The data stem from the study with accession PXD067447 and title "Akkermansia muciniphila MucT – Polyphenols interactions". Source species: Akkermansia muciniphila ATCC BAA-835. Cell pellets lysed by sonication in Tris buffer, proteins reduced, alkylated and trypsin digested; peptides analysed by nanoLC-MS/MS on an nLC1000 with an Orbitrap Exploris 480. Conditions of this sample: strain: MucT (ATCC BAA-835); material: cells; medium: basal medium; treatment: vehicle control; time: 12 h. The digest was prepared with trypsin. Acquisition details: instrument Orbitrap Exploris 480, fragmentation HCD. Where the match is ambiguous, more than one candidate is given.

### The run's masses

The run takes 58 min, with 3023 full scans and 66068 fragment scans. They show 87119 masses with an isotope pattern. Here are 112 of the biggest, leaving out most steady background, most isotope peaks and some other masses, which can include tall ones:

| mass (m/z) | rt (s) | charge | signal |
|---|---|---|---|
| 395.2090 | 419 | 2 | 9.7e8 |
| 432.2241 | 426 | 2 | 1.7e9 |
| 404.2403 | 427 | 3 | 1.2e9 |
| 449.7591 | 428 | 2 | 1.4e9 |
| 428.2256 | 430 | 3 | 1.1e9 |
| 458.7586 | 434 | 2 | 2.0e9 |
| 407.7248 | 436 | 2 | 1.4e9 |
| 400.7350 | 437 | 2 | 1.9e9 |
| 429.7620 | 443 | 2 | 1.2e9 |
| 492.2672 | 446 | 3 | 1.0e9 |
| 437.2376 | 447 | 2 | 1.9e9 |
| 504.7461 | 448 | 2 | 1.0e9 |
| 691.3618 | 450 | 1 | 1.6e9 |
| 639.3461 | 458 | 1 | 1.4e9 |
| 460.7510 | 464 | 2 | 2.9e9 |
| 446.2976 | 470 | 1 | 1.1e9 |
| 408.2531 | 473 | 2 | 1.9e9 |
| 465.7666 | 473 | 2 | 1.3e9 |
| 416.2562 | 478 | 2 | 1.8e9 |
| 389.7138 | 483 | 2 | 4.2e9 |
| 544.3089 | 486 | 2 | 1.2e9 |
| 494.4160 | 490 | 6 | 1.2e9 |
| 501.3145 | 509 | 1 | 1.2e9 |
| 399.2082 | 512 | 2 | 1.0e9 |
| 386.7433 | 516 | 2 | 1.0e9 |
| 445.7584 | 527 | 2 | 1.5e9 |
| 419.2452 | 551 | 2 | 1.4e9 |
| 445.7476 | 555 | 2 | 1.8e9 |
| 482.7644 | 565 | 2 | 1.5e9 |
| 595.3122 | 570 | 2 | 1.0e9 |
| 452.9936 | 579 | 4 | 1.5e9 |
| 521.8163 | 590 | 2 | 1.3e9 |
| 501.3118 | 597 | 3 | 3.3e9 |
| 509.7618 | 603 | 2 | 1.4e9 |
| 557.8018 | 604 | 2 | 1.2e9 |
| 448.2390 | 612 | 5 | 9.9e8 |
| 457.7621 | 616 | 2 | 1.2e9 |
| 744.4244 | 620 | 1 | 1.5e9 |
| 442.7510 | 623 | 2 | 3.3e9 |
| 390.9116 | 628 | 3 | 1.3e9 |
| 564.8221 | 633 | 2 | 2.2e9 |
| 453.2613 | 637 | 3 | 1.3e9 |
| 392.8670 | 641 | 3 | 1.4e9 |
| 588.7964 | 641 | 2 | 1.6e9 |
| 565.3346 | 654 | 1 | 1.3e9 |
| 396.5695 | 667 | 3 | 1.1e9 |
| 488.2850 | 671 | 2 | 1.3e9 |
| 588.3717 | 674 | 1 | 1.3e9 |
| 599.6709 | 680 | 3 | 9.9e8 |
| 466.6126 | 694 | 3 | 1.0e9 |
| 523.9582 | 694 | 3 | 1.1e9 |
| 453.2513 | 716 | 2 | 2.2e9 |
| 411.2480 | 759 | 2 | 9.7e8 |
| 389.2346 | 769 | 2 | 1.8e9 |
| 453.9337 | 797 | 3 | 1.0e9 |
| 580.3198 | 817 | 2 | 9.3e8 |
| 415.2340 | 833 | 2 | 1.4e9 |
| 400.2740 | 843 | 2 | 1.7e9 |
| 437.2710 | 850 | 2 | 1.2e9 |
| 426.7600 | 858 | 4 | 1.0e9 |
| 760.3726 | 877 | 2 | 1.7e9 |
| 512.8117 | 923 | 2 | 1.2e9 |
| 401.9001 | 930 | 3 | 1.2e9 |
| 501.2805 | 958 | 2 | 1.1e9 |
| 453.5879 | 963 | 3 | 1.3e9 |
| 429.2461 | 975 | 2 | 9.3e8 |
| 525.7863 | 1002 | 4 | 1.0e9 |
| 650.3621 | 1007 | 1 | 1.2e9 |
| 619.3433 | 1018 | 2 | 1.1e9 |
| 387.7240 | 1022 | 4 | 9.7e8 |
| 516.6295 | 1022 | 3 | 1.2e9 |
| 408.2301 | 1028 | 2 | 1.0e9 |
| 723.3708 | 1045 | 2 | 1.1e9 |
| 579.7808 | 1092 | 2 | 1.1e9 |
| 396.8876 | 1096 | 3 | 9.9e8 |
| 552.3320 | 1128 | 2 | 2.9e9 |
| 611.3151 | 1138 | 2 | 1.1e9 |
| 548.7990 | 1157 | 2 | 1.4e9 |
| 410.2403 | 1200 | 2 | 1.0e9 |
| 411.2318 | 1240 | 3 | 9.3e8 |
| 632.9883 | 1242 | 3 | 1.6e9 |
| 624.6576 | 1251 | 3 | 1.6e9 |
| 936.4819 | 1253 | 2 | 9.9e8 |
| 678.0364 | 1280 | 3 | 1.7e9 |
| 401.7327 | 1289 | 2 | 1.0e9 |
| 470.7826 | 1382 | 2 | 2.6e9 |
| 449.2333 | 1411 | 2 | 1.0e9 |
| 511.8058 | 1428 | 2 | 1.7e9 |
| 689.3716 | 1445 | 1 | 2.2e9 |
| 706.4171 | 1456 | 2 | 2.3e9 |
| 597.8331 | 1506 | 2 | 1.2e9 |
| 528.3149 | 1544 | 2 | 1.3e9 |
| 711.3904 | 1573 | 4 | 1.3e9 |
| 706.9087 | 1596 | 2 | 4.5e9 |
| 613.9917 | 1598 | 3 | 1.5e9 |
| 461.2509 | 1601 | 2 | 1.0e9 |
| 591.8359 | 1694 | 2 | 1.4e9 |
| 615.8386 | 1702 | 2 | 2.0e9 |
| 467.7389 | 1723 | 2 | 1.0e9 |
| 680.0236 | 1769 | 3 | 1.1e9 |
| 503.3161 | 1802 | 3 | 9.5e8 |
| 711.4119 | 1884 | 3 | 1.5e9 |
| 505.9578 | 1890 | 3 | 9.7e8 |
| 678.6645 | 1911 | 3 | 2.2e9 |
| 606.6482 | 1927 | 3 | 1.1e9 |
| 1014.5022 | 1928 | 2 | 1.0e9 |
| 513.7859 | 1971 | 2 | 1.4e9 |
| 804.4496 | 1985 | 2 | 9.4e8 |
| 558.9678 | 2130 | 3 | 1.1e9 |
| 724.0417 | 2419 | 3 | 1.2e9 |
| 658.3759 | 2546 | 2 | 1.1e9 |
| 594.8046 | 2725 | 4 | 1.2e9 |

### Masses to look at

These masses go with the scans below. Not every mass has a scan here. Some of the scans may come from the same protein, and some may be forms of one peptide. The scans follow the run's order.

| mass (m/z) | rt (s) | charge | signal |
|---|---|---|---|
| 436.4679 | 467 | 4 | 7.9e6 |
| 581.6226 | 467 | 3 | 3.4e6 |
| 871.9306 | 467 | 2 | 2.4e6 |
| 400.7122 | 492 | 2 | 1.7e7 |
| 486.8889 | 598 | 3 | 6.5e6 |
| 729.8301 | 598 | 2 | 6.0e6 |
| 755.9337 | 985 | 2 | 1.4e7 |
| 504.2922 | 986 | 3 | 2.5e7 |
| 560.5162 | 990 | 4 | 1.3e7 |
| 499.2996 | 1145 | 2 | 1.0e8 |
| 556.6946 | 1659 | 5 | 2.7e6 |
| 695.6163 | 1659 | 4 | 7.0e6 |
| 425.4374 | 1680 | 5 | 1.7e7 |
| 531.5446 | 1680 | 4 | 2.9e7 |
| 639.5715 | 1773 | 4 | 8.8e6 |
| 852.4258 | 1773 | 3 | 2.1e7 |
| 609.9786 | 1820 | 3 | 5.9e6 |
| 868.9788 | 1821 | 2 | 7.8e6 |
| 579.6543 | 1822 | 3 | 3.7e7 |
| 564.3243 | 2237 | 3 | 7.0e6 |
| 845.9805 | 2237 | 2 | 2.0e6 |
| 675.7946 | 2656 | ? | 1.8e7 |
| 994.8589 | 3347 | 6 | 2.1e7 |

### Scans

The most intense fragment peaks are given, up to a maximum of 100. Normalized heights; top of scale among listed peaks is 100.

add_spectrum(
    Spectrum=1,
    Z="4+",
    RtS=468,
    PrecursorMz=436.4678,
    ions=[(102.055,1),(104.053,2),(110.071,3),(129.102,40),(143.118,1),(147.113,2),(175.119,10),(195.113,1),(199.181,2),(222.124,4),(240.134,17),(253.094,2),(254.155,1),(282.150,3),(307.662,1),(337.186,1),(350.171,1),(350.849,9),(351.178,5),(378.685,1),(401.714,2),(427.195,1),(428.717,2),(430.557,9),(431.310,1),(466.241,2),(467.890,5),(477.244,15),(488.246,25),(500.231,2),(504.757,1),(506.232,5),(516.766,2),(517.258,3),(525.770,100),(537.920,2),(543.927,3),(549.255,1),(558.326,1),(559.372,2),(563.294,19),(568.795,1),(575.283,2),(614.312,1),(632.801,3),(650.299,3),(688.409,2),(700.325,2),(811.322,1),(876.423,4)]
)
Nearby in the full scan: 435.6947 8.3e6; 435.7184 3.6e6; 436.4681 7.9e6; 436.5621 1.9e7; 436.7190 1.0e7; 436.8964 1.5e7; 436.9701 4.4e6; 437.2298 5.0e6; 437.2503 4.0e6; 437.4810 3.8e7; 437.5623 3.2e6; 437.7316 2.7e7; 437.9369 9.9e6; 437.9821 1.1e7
Best match: IIDHDGDASMEQKKR (secure, 99%)
From: Sulfate adenylyltransferase subunit 2 (cysD, B2URN8)
Explained peaks:
immonium E: 102.06
immonium M: 104.05
immonium H: 110.07
y_1: 175.12
a_2: 199.18
b_4 2+: 240.13
y_6-NH3 2+: 401.71
y_3: 431.31
y_12 3+: 467.89
y_13 3+: 506.23
y_14 3+: 543.93
y_4: 559.37
y_10 2+: 575.28
y_11 2+: 632.80
y_5: 688.41

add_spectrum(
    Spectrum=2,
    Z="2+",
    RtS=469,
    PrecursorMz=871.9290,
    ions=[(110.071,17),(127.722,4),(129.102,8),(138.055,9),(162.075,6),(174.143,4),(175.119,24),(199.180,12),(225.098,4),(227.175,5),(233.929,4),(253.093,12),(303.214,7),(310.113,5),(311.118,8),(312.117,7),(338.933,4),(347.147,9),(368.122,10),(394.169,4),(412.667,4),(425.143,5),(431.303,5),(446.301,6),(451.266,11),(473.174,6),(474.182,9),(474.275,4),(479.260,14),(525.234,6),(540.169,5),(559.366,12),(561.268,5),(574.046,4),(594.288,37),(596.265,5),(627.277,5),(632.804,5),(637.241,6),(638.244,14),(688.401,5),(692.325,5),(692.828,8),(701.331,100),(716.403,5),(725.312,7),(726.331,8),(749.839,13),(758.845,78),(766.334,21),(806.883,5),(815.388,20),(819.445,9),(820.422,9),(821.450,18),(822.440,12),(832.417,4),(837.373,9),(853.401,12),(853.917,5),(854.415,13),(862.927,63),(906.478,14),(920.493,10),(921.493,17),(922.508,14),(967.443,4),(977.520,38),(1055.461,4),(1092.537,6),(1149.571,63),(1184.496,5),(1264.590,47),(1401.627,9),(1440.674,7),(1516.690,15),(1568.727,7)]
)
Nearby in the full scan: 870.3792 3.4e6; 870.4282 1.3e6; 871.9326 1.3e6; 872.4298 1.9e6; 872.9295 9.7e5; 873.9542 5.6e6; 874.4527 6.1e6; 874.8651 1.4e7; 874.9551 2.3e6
Same neutral mass as scan 1, in a different charge state and at about the same time. Recurring here: that scan's y_1, y_3, y_4, y_5 and y_11 2+.
Best match: IIDHDGDASMEQKKR (secure, 99%)
From: Sulfate adenylyltransferase subunit 2 (cysD, B2URN8)
Explained peaks:
immonium H: 110.07
y_1: 175.12
a_2: 199.18
internal DH-CO: 225.10
b_2: 227.18
internal DH: 253.09
y_2: 303.21
internal HDG: 310.11
internal DHD: 368.12
internal DHDG: 425.14
y_3: 431.30
a_4: 451.27
b_4: 479.26
y_4: 559.37
b_5: 594.29
y_11 2+: 632.80
y_5: 688.40
y_12-H2O 2+: 692.33
y_12-NH3 2+: 692.83
y_12 2+: 701.33
y_13-H2O 2+: 749.84
y_13 2+: 758.85
b_7: 766.33
y_14-NH3 2+: 806.88
y_14 2+: 815.39
y_6: 819.45
b_8: 837.37
p-H2O 2+: 862.93
y_7: 906.48
y_8: 977.52
b_10: 1055.46
y_9: 1092.54
y_10: 1149.57
b_11: 1184.50
y_11: 1264.59
y_12: 1401.63
y_13: 1516.69
b_14: 1568.73

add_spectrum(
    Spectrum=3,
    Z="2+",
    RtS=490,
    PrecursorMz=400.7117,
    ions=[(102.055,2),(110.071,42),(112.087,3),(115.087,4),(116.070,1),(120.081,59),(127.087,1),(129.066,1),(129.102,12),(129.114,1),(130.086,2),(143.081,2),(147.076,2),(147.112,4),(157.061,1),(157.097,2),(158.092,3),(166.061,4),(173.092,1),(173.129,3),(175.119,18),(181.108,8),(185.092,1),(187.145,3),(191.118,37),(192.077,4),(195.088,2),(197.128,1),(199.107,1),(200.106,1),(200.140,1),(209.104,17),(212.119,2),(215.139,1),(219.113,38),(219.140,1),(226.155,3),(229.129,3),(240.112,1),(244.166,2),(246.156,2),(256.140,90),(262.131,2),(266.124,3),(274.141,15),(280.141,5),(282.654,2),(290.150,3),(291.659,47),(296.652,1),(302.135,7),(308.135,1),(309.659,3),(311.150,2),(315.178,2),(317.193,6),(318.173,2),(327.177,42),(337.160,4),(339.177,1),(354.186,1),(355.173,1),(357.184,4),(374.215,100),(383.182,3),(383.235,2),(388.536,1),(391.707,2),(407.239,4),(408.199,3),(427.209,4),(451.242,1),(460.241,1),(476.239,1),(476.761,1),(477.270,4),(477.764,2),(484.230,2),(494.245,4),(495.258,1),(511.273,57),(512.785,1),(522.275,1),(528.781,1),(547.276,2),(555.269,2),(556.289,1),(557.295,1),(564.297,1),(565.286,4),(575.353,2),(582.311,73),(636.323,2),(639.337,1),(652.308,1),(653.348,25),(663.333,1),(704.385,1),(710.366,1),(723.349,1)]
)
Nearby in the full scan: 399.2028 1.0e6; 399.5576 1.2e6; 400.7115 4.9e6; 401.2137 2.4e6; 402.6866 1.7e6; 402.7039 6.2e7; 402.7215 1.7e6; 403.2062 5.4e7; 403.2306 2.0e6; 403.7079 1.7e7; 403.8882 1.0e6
Best match: [-17.0265]-QAMLQAR (uncertain, 60%) / none of these (uncertain, 40%)
From: Pantothenate synthetase (panC, B2UND0), if the peptide is right
Explained peaks:
immonium R-NH3: 112.09
immonium R: 129.11
y_1-NH3: 158.09
y_1: 175.12
y_2-NH3: 229.13
y_2: 246.16
y_3-NH3: 357.18
y_3: 374.22
p-H2O 2+: 391.71

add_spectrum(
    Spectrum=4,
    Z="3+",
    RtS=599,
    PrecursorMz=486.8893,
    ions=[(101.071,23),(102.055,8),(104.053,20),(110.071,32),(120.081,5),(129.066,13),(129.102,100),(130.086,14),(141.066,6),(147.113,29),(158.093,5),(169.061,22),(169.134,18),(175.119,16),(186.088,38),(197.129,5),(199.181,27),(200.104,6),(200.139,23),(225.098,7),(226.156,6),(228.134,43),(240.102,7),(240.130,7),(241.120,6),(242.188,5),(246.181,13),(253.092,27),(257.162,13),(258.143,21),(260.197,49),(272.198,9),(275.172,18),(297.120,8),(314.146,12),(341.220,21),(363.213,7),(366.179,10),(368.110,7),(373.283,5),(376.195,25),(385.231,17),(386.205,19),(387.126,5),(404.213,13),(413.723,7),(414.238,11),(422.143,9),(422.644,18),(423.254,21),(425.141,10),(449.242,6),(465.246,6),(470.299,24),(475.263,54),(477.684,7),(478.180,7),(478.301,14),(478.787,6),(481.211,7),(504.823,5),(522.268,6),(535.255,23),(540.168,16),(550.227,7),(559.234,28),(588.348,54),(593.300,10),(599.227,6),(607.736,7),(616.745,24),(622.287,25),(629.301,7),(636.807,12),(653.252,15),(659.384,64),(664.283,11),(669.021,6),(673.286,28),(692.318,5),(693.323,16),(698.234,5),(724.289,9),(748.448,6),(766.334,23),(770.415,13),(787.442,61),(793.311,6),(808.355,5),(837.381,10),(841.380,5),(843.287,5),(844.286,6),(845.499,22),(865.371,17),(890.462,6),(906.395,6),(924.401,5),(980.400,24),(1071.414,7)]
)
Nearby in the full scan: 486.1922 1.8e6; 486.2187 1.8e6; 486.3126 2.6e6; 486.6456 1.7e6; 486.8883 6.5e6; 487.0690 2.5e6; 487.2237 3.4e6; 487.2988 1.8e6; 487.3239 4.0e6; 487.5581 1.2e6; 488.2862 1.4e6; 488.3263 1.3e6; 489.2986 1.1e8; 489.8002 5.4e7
Compared with scan 1, the neutral mass is about 284.20 Da lighter. The peaks in common include that scan's b_4 2+. Moved by the same mass: that scan's y_3 to 147.11 (y_1 here), y_4 to 275.17 (y_2 here), y_5 to 404.21 (y_3 here).
Best match: IIDHDGDASMEQK (secure, 99%)
From: Sulfate adenylyltransferase subunit 2 (cysD, B2URN8)
Explained peaks:
immonium Q: 101.07
immonium E: 102.06
immonium M: 104.05
immonium H: 110.07
y_1-H2O: 129.10
y_1-NH3: 130.09
y_1: 147.11
a_2: 199.18
b_4 2+: 240.13
y_2-H2O: 257.16
y_2-NH3: 258.14
y_2: 275.17
internal IDH: 366.18
y_3-H2O: 386.21
y_3: 404.21
internal DHDG: 425.14
p-NH3 3+: 481.21
y_4: 535.26
y_10-H2O 2+: 550.23
y_10 2+: 559.23
y_11-H2O 2+: 607.74
y_11 2+: 616.75
y_5: 622.29
y_12-H2O 2+: 664.28
y_12 2+: 673.29
y_6: 693.32
b_7: 766.33
y_7: 808.36
b_8: 837.38
y_8: 865.37
b_9-H2O: 906.40
b_9: 924.40
y_9: 980.40

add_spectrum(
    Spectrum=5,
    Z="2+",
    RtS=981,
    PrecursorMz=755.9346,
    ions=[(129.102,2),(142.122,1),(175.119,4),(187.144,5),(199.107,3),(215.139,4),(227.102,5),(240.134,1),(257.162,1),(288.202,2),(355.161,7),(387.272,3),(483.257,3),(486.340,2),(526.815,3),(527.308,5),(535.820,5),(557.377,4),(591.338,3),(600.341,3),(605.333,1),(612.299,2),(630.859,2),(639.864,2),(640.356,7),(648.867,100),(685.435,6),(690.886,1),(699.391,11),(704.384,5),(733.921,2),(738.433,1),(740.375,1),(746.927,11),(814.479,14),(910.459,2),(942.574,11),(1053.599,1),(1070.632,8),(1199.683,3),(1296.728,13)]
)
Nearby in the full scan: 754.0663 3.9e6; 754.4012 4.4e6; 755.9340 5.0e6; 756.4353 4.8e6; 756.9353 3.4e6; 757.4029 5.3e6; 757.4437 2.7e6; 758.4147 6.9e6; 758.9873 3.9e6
Best match: LTPEQKEQAVVIR (secure, 99%)
From: Pantothenate synthetase (panC, B2UND0)
Explained peaks:
y_1: 175.12
a_2: 187.14
internal TP: 199.11
b_2: 215.14
internal PE: 227.10
internal QK: 257.16
y_2: 288.20
internal PEQ: 355.16
y_3: 387.27
internal PEQK: 483.26
y_4: 486.34
y_9-H2O 2+: 526.82
y_9-NH3 2+: 527.31
y_9 2+: 535.82
y_5: 557.38
y_10-H2O 2+: 591.34
y_10 2+: 600.34
internal PEQKE: 612.30
y_11-H2O 2+: 639.86
y_11-NH3 2+: 640.36
y_11 2+: 648.87
y_6: 685.44
y_12 2+: 699.39
p-H2O 2+: 746.93
y_7: 814.48
y_8: 942.57
y_9-NH3: 1053.60
y_9: 1070.63
y_10: 1199.68
y_11: 1296.73

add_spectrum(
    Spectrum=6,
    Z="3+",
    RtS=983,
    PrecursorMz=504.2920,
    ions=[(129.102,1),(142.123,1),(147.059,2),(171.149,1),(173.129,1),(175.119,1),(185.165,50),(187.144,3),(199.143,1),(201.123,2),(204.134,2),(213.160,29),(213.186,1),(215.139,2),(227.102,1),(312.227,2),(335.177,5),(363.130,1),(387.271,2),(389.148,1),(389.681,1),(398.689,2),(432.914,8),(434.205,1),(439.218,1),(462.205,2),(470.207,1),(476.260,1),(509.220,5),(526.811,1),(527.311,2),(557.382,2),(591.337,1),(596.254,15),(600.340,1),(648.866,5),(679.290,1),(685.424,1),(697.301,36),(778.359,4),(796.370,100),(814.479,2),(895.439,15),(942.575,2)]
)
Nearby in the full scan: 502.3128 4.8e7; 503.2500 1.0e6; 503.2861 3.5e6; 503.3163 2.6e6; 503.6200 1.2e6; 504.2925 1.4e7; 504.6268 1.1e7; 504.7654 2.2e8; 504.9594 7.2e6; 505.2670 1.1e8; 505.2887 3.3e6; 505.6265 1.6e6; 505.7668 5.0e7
The same neutral mass as scan 5, at another charge and at about the same time. Shared peaks include scan 5's b_2, y_1, y_3, y_5, y_7, y_8, y_10 2+ and y_11 2+.
Best match: LTPEQKEQAVVIR (probable, 90%)
From: Pantothenate synthetase (panC, B2UND0)
Explained peaks:
y_1: 175.12
a_2: 187.14
b_2: 215.14
y_3: 387.27
y_11 3+: 432.91
y_9-H2O 2+: 526.81
y_9-NH3 2+: 527.31
y_5: 557.38
y_10-H2O 2+: 591.34
y_10 2+: 600.34
y_11 2+: 648.87
y_7: 814.48
y_8: 942.58

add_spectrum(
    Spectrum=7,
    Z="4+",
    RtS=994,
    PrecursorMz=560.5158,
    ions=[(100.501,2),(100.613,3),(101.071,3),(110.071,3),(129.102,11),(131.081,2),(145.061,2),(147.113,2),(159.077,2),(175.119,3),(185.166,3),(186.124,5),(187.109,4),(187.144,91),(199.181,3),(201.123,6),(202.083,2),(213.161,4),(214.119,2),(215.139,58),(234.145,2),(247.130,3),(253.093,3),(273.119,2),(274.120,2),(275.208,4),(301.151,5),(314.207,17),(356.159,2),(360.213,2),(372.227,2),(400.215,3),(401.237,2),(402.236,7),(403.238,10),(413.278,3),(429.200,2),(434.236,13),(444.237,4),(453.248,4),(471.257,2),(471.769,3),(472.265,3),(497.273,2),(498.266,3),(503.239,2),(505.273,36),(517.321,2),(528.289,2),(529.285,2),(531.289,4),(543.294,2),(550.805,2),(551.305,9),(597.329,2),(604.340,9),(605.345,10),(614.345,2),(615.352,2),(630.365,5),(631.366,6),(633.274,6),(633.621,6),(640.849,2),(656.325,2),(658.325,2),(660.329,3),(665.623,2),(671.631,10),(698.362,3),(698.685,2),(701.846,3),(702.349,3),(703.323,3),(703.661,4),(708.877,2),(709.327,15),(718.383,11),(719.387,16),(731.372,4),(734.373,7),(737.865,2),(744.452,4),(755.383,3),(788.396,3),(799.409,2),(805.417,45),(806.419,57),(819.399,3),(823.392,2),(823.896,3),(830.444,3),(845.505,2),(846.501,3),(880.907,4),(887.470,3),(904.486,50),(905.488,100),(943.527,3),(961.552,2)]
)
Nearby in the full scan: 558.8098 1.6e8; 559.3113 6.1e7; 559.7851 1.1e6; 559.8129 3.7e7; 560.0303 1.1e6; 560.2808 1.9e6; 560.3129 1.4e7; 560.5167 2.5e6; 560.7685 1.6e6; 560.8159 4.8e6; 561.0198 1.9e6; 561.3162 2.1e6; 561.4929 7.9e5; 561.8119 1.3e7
Compared with scan 1, the neutral mass is about 496.19 Da heavier. Shifted by that mass, divided by the ion's charge: that scan's y_10 2+ to 823.39 (y_14 2+ here), y_11 2+ to 880.91 (y_15 2+ here), y_13 3+ to 671.63 (y_17 3+ here), y_14 3+ to 709.33 (y_18 3+ here).
Best match: IIDHDGDASMEQKKREGYF (probable, 90%)
From: Sulfate adenylyltransferase subunit 2 (cysD, B2URN8)
Explained peaks:
immonium Q: 101.07
immonium H: 110.07
a_2: 199.18
a_3: 314.21
y_6 2+: 400.22
y_8 2+: 528.29
y_10 2+: 658.33
y_17 3+: 671.63
y_11 2+: 701.85
y_11 2+ M+1: 702.35
y_18 3+: 709.33
y_6: 799.41
y_14 2+: 823.39
y_14 2+ M+1: 823.90
y_15 2+: 880.91
Likely interfering peptide: GSGDRYGQNSSGKLVAEGVEAR (4+), giving b_2 145.06, y_1 175.12, b_3 202.08, y_5 531.29, y_6 660.33, y_7 731.37, y_8 830.44, y_9 943.53

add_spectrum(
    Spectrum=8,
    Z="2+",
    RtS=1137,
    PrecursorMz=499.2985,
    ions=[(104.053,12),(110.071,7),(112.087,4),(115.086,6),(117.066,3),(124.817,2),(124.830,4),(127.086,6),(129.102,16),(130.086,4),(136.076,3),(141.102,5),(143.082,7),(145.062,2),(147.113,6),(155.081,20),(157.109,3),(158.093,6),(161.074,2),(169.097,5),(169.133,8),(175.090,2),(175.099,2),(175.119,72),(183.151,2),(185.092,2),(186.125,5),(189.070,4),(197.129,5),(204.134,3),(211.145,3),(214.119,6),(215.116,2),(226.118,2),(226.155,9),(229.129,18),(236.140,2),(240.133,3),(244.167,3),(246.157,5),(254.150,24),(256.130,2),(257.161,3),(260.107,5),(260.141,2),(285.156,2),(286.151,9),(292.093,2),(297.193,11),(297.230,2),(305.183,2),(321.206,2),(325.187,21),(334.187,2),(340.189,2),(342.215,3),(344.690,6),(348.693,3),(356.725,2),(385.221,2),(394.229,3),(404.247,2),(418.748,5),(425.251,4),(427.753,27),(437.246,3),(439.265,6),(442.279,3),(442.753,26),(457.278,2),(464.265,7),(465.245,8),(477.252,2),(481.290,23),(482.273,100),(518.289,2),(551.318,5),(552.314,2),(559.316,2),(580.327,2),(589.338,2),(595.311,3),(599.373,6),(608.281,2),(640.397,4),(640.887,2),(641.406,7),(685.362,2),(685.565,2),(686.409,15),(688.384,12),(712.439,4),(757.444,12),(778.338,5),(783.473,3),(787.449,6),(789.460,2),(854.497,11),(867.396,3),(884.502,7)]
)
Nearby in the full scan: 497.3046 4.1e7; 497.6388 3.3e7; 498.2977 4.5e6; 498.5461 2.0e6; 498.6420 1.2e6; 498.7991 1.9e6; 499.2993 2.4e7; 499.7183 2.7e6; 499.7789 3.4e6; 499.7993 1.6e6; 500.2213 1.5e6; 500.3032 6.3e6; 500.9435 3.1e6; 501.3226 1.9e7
Best match: IPVHFVTGK (probable, 90%)
From: Peptidase M60 domain-containing protein (Amuc_0627, B2UPI7)
Explained peaks:
immonium H: 110.07
y_1-H2O: 129.10
y_1-NH3: 130.09
y_1: 147.11
a_2: 183.15
y_2-H2O: 186.13
y_2: 204.13
b_2: 211.15
y_3: 305.18
y_6 2+: 344.69
y_7-H2O 2+: 385.22
y_7 2+: 394.23
y_4: 404.25
y_8 2+: 442.75
y_5: 551.32
y_6: 688.38
y_7: 787.45
y_8: 884.50

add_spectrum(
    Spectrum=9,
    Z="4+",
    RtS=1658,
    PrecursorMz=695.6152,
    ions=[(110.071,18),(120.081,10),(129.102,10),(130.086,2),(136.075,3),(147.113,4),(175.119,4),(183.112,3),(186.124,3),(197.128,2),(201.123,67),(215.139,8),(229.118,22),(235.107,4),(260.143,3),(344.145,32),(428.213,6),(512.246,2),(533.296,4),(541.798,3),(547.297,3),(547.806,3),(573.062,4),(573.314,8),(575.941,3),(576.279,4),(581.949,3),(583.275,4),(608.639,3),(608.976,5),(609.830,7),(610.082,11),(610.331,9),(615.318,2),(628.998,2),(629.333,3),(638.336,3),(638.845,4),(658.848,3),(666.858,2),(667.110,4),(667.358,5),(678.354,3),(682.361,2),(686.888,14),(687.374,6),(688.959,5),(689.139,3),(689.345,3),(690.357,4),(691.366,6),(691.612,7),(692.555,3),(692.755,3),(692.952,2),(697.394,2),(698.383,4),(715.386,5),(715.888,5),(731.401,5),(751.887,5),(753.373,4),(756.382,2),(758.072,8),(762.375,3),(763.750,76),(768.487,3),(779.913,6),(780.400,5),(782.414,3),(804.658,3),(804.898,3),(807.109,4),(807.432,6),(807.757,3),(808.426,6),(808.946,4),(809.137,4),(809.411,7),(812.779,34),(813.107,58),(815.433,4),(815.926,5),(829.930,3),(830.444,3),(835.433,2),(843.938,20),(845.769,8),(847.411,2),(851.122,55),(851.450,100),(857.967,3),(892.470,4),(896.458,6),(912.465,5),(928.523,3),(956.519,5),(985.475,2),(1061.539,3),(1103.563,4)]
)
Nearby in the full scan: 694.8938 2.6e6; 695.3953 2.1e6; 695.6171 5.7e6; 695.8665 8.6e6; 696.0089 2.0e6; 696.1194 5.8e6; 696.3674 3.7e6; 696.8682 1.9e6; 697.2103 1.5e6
Best match: DLDFPVRIHGAEIVRHGNGLAYSSR (secure, 99%)
From: Pantothenate synthetase (panC, B2UND0)
Explained peaks:
immonium H: 110.07
immonium F: 120.08
immonium Y: 136.08
y_1: 175.12
internal PV: 197.13
a_2: 201.12
b_2: 229.12
internal AY: 235.11
b_3: 344.15
y_4: 512.25
b_9 2+: 547.30
y_5: 583.28
y_17 3+: 608.64
y_17 3+ M+1: 608.98
y_22 4+: 609.83
y_22 4+ M+1: 610.08
y_22 4+ M+2: 610.33
b_17 3+: 638.34
y_12 2+: 658.85
y_24 4+: 666.86
y_24 4+ M+1: 667.11
y_24 4+ M+2: 667.36
y_6-H2O: 678.35
p-NH3 4+: 691.37
p-NH3 4+ M+1: 691.61
y_19 3+: 698.38
y_13 2+: 715.39
y_13 2+ M+1: 715.89
y_20 3+: 731.40
y_21 3+: 763.75
y_14 2+: 779.91
y_22 3+: 812.78
y_22 3+ M+1: 813.11
y_15 2+: 815.43
y_16-NH3 2+: 835.43
y_16 2+: 843.94
y_23 3+: 851.12
b_15-NH3 2+: 851.45
y_17 2+: 912.47
a_8: 928.52
b_8: 956.52

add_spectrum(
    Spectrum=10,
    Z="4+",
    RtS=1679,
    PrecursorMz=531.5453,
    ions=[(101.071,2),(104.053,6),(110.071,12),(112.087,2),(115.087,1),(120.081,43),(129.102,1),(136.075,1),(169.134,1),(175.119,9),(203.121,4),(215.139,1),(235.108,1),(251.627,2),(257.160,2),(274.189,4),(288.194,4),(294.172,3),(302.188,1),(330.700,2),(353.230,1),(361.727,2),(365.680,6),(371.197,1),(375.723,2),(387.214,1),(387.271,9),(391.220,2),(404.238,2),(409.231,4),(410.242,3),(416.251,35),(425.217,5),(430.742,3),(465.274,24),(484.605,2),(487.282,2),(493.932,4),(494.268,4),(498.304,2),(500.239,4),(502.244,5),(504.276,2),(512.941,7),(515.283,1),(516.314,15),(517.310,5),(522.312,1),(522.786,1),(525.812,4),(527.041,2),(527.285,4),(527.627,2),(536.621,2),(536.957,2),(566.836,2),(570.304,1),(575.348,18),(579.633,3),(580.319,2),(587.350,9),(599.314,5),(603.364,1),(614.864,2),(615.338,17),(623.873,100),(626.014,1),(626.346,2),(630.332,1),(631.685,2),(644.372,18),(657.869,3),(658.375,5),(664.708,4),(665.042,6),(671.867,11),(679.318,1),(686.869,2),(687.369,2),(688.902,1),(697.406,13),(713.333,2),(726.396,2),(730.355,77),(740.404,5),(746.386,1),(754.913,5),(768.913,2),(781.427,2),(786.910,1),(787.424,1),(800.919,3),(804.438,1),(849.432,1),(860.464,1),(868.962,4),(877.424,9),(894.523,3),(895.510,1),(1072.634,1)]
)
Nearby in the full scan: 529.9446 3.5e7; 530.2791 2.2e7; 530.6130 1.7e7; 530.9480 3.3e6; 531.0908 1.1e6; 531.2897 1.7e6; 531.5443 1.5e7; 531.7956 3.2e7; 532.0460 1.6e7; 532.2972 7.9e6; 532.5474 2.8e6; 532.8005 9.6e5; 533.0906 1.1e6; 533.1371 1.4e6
Best match: MVRDLDFPVRIHGAEIVR (secure, 99%)
From: Pantothenate synthetase (panC, B2UND0)
Explained peaks:
immonium M: 104.05
immonium H: 110.07
immonium R-NH3: 112.09
immonium F: 120.08
y_1: 175.12
a_2: 203.12
b_4 2+: 251.63
y_2-NH3: 257.16
y_2: 274.19
internal PVR: 353.23
b_6 2+: 365.68
b_3: 387.21
y_3: 387.27
y_7 2+: 391.22
y_11 3+: 416.25
y_12 3+: 465.27
b_12 3+: 493.93
b_12 3+ M+1: 494.27
y_4-H2O: 498.30
b_4: 502.24
b_13 3+: 512.94
y_4: 516.31
y_9 2+: 525.81
p-H2O 4+: 527.04
p-NH3 4+: 527.29
b_14 3+: 536.62
b_14 3+ M+1: 536.96
y_10-NH3 2+: 566.84
y_10 2+: 575.35
b_15 3+: 579.63
y_5: 587.35
y_11-H2O 2+: 614.86
b_5: 615.34
y_11 2+: 623.87
y_16 3+: 631.69
y_6: 644.37
y_17 3+: 664.71
y_17 3+ M+1: 665.04
b_11 2+: 671.87
y_12-NH3 2+: 688.90
y_12 2+: 697.41
b_6-NH3: 713.33
b_6: 730.36
b_12 2+: 740.40
y_13 2+: 754.91
b_13 2+: 768.91
y_7: 781.43
b_14 2+: 804.44
a_7: 849.43
y_15-NH3 2+: 860.46
b_15 2+: 868.96
b_7: 877.42
y_8: 894.52

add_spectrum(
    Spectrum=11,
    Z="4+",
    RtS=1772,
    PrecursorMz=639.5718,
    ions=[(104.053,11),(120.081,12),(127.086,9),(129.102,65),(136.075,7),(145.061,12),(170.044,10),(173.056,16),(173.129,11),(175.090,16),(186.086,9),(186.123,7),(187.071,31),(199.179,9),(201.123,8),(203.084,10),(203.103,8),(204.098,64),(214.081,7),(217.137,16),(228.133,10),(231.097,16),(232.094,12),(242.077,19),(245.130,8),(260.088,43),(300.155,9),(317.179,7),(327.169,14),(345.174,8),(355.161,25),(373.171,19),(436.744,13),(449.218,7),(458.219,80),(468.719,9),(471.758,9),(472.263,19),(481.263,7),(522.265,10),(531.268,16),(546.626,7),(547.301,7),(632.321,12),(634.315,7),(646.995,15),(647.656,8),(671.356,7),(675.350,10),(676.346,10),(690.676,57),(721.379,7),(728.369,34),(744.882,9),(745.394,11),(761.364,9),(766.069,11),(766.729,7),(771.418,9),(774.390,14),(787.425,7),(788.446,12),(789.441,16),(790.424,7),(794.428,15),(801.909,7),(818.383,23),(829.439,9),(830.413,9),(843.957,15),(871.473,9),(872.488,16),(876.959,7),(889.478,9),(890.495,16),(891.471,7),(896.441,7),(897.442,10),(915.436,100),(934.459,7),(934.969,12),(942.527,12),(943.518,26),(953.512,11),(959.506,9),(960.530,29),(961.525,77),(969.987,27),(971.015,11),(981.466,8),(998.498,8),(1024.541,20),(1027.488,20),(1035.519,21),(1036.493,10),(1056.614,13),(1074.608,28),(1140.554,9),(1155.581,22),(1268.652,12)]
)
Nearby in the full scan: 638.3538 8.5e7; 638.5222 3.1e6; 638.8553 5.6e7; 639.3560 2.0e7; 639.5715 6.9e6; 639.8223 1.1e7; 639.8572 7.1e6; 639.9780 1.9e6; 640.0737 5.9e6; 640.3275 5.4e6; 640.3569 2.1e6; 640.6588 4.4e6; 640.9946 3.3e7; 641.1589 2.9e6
Best match: DGSLIMADDDRLPLKPGETPQMR (secure, 99%)
From: Sulfate adenylyltransferase subunit 2 (cysD, B2URN8)
Explained peaks:
immonium M: 104.05
a_2: 145.06
b_2: 173.06
a_3: 232.09
b_3-H2O: 242.08
b_3: 260.09
internal TPQ: 327.17
b_4-H2O: 355.16
b_4: 373.17
y_8-H2O 2+: 449.22
y_8 2+: 458.22
y_9 2+: 522.27
y_4: 531.27
y_14 3+: 546.63
y_5: 632.32
y_17 3+: 647.00
y_18 3+: 690.68
y_19 3+: 728.37
y_6: 761.36
y_20 3+: 766.07
y_7: 818.38
y_15 2+: 876.96
y_8: 915.44
y_16 2+: 934.46
y_16 2+ M+1: 934.97
y_17 2+: 969.99
y_18 2+: 1035.52

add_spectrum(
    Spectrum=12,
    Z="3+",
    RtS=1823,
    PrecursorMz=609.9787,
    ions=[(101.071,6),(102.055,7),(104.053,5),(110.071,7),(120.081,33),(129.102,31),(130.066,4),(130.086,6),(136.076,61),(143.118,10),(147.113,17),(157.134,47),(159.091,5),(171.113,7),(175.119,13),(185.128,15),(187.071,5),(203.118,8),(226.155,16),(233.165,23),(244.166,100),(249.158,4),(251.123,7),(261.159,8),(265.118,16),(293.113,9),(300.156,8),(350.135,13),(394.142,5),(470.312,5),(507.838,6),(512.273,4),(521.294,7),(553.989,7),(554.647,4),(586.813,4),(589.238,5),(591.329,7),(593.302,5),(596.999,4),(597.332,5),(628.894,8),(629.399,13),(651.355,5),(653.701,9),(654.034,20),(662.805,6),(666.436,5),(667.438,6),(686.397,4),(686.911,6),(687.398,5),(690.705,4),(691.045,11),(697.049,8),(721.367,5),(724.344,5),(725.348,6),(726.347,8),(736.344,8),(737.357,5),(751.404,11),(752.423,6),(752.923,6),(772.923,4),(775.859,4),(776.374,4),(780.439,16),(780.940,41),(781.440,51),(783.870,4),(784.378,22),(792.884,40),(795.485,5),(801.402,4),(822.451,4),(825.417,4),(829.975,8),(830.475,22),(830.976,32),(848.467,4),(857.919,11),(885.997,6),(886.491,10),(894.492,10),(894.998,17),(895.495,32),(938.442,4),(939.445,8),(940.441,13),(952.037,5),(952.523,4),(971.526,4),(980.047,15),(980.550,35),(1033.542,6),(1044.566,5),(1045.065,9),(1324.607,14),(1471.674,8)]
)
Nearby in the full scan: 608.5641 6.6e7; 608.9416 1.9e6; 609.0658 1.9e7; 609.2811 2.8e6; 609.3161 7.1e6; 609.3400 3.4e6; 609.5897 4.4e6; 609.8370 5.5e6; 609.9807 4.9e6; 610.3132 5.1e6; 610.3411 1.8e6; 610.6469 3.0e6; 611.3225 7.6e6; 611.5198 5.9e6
Best match: IFSFRDKFNQWDPK (probable, 90%)
From: Sulfate adenylyltransferase subunit 2 (cysD, B2URN8)
Explained peaks:
immonium Q: 101.07
immonium F: 120.08
y_1-H2O: 129.10
y_1-NH3: 130.09
y_1: 147.11
immonium W: 159.09
y_2-H2O: 226.16
a_2: 233.17
y_2: 244.17
b_2: 261.16
b_8-H2O 2+: 512.27
b_5: 651.36
b_12-H2O 2+: 783.87
y_12 2+: 784.38
b_12 2+: 792.88
y_13 2+: 857.92

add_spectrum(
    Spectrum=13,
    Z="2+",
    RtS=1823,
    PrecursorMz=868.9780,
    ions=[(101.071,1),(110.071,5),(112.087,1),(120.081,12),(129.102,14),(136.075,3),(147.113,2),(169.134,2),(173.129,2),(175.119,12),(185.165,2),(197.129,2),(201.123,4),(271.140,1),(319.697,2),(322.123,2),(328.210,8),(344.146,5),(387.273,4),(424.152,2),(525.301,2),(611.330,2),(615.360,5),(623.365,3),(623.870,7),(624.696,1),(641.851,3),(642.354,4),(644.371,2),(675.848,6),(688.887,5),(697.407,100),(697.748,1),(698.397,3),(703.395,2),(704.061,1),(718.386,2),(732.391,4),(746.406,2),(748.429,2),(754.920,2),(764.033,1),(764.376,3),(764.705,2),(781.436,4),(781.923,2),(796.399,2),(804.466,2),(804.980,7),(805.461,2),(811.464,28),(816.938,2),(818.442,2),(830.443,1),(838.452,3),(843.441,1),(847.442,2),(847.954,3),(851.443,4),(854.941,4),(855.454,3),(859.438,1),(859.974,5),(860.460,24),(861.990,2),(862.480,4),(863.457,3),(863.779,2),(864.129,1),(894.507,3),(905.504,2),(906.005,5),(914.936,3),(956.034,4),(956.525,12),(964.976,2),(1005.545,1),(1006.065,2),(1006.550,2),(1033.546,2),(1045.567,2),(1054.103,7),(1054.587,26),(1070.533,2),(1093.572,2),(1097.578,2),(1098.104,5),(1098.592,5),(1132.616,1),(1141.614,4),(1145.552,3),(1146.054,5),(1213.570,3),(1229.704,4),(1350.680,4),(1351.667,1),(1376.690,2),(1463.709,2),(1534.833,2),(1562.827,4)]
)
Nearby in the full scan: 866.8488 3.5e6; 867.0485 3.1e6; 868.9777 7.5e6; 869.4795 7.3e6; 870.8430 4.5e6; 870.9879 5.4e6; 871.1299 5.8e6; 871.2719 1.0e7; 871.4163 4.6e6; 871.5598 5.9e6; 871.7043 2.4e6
Relative to scan 10, the neutral mass is about 386.21 Da lighter. The peaks in common include scan 10's y_1, y_3, y_6, y_7, y_8, y_11 2+, y_12 2+ and y_13 2+. Shifted by that mass, divided by the ion's charge: scan 10's b_6 to 344.15 (b_3 here), b_14 2+ to 611.33 (b_11 2+ here), b_15 2+ to 675.85 (b_12 2+ here).
Best match: DLDFPVRIHGAEIVR (secure, 99%)
From: Pantothenate synthetase (panC, B2UND0)
Explained peaks:
immonium H: 110.07
immonium R-NH3: 112.09
immonium F: 120.08
internal PV-CO: 169.13
y_1: 175.12
internal PV: 197.13
a_2: 201.12
b_3: 344.15
y_3: 387.27
b_11 2+: 611.33
y_11-NH3 2+: 615.36
y_11 2+: 623.87
y_6: 644.37
b_12 2+: 675.85
y_12-NH3 2+: 688.89
y_12 2+: 697.41
b_13 2+: 732.39
y_13-NH3 2+: 746.41
y_13 2+: 754.92
y_7: 781.44
b_14 2+: 781.92
y_14 2+: 811.46
b_7: 843.44
p-H2O 2+: 859.97
p-NH3 2+: 860.46
y_8: 894.51
b_8: 956.53
b_9: 1093.57
y_11-NH3: 1229.70
b_12: 1350.68
a_14: 1534.83
b_14: 1562.83

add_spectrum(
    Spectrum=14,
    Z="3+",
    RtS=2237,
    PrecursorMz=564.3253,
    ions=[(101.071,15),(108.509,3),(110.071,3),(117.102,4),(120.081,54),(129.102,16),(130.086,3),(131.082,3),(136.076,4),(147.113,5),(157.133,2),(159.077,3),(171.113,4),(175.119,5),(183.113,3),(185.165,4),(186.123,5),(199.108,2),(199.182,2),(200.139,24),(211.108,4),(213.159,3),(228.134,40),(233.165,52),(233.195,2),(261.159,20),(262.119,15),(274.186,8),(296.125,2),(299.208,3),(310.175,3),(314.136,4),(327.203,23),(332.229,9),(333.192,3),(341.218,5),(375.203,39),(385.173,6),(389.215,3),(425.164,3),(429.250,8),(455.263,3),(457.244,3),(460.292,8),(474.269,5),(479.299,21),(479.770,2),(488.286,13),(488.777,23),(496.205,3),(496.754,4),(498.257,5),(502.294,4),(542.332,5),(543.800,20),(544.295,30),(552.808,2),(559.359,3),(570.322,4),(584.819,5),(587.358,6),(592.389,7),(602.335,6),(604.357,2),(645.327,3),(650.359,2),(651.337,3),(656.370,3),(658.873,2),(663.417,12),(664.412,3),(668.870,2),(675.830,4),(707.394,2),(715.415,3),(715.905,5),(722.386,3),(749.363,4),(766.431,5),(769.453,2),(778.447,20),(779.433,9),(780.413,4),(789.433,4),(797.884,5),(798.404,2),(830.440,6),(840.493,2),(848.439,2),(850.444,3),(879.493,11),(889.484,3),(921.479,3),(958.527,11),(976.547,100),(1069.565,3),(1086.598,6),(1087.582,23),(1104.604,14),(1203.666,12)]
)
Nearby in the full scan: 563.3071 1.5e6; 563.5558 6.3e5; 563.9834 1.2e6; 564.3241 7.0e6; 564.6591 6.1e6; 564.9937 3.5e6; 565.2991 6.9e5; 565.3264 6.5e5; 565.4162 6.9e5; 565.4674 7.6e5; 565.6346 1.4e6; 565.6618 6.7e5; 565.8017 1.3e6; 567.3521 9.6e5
Best match: LFNLVQPTDAIFGKK (secure, 99%)
From: Pantothenate synthetase (panC, B2UND0)
Explained peaks:
immonium Q: 101.07
immonium F: 120.08
y_1-H2O: 129.10
y_1-NH3: 130.09
y_1: 147.11
internal PT-CO: 171.11
internal LV-CO: 185.17
internal GK: 186.12
internal PT: 199.11
internal NL-CO: 200.14
internal LV: 213.16
internal NL: 228.13
a_2: 233.17
b_2: 261.16
internal FN: 262.12
internal PTD-H2O: 296.13
internal PTD: 314.14
internal NLV: 327.20
y_3: 332.23
internal FGK: 333.19
internal LVQ: 341.22
b_3: 375.20
internal PTDA: 385.17
internal NLVQ: 455.26
a_4: 460.29
internal FNLV: 474.27
y_4: 479.30
y_9-H2O 2+: 479.77
b_4: 488.29
y_9 2+: 488.78
internal PTDAI: 498.26
y_10-H2O 2+: 543.80
y_10-NH3 2+: 544.30
y_10 2+: 552.81
a_5: 559.36
b_5-NH3: 570.32
b_5: 587.36
y_5: 592.39
y_11 2+: 602.34
internal PTDAIF: 645.33
y_6: 663.42
y_13-NH3 2+: 707.39
b_6: 715.42
y_13 2+: 715.91
y_7: 778.45
y_14 2+: 789.43
y_8: 879.49
y_9-H2O: 958.53
y_9: 976.55
y_10-H2O: 1086.60
y_10-NH3: 1087.58
y_10: 1104.60
y_11: 1203.67
Likely interfering peptide: SALDRIIAAGGYIDVR (3+), giving b_2 159.08, y_1 175.12, y_2 274.19, y_3 389.22, b_6 656.37, y_6 722.39, b_7 769.45, b_8 840.49, y_8 850.44, y_9 921.48

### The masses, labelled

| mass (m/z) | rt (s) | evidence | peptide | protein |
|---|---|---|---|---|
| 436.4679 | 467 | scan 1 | IIDHDGDASMEQKKR | cysD |
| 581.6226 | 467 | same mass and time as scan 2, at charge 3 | IIDHDGDASMEQKKR | cysD |
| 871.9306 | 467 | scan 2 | IIDHDGDASMEQKKR | cysD |
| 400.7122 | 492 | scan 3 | [-17.0265]-QAMLQAR (uncertain) | panC, if the peptide is right |
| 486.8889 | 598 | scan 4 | IIDHDGDASMEQK | cysD |
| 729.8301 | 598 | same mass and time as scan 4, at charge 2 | IIDHDGDASMEQK | cysD |
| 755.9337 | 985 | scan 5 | LTPEQKEQAVVIR | panC |
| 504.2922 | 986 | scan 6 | LTPEQKEQAVVIR | panC |
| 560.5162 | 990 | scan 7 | IIDHDGDASMEQKKREGYF | cysD |
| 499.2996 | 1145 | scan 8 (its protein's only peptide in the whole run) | IPVHFVTGK | Peptidase M60 domain-containing protein (B2UPI7) (rests on one peptide) |
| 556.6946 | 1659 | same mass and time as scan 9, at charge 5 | DLDFPVRIHGAEIVRHGNGLAYSSR | panC |
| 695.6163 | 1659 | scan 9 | DLDFPVRIHGAEIVRHGNGLAYSSR | panC |
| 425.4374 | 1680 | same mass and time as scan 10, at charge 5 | MVRDLDFPVRIHGAEIVR | panC |
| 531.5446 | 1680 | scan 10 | MVRDLDFPVRIHGAEIVR | panC |
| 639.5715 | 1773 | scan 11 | DGSLIMADDDRLPLKPGETPQMR | cysD |
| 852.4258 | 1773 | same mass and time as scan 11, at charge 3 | DGSLIMADDDRLPLKPGETPQMR | cysD |
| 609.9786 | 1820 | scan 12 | IFSFRDKFNQWDPK | cysD |
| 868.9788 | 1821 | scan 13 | DLDFPVRIHGAEIVR | panC |
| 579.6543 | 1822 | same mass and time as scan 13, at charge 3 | DLDFPVRIHGAEIVR | panC |
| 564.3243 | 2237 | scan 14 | LFNLVQPTDAIFGKK | panC |
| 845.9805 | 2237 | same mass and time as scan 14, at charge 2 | LFNLVQPTDAIFGKK | panC |
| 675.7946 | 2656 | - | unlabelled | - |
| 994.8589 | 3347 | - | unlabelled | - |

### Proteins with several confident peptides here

- Scans 1, 2, 4, 7, 11 and 12: 5 peptides of Sulfate adenylyltransferase subunit 2 (cysD, B2URN8). These scans cover residues 149-162, 221-243 and 285-303 of its 303 residues.
- Scans 5, 6, 9, 10, 13 and 14: 5 peptides of Pantothenate synthetase (panC, B2UND0). These scans cover residues 138-152, 163-190 and 194-206 of its 281 residues. Scan 3 may belong here too.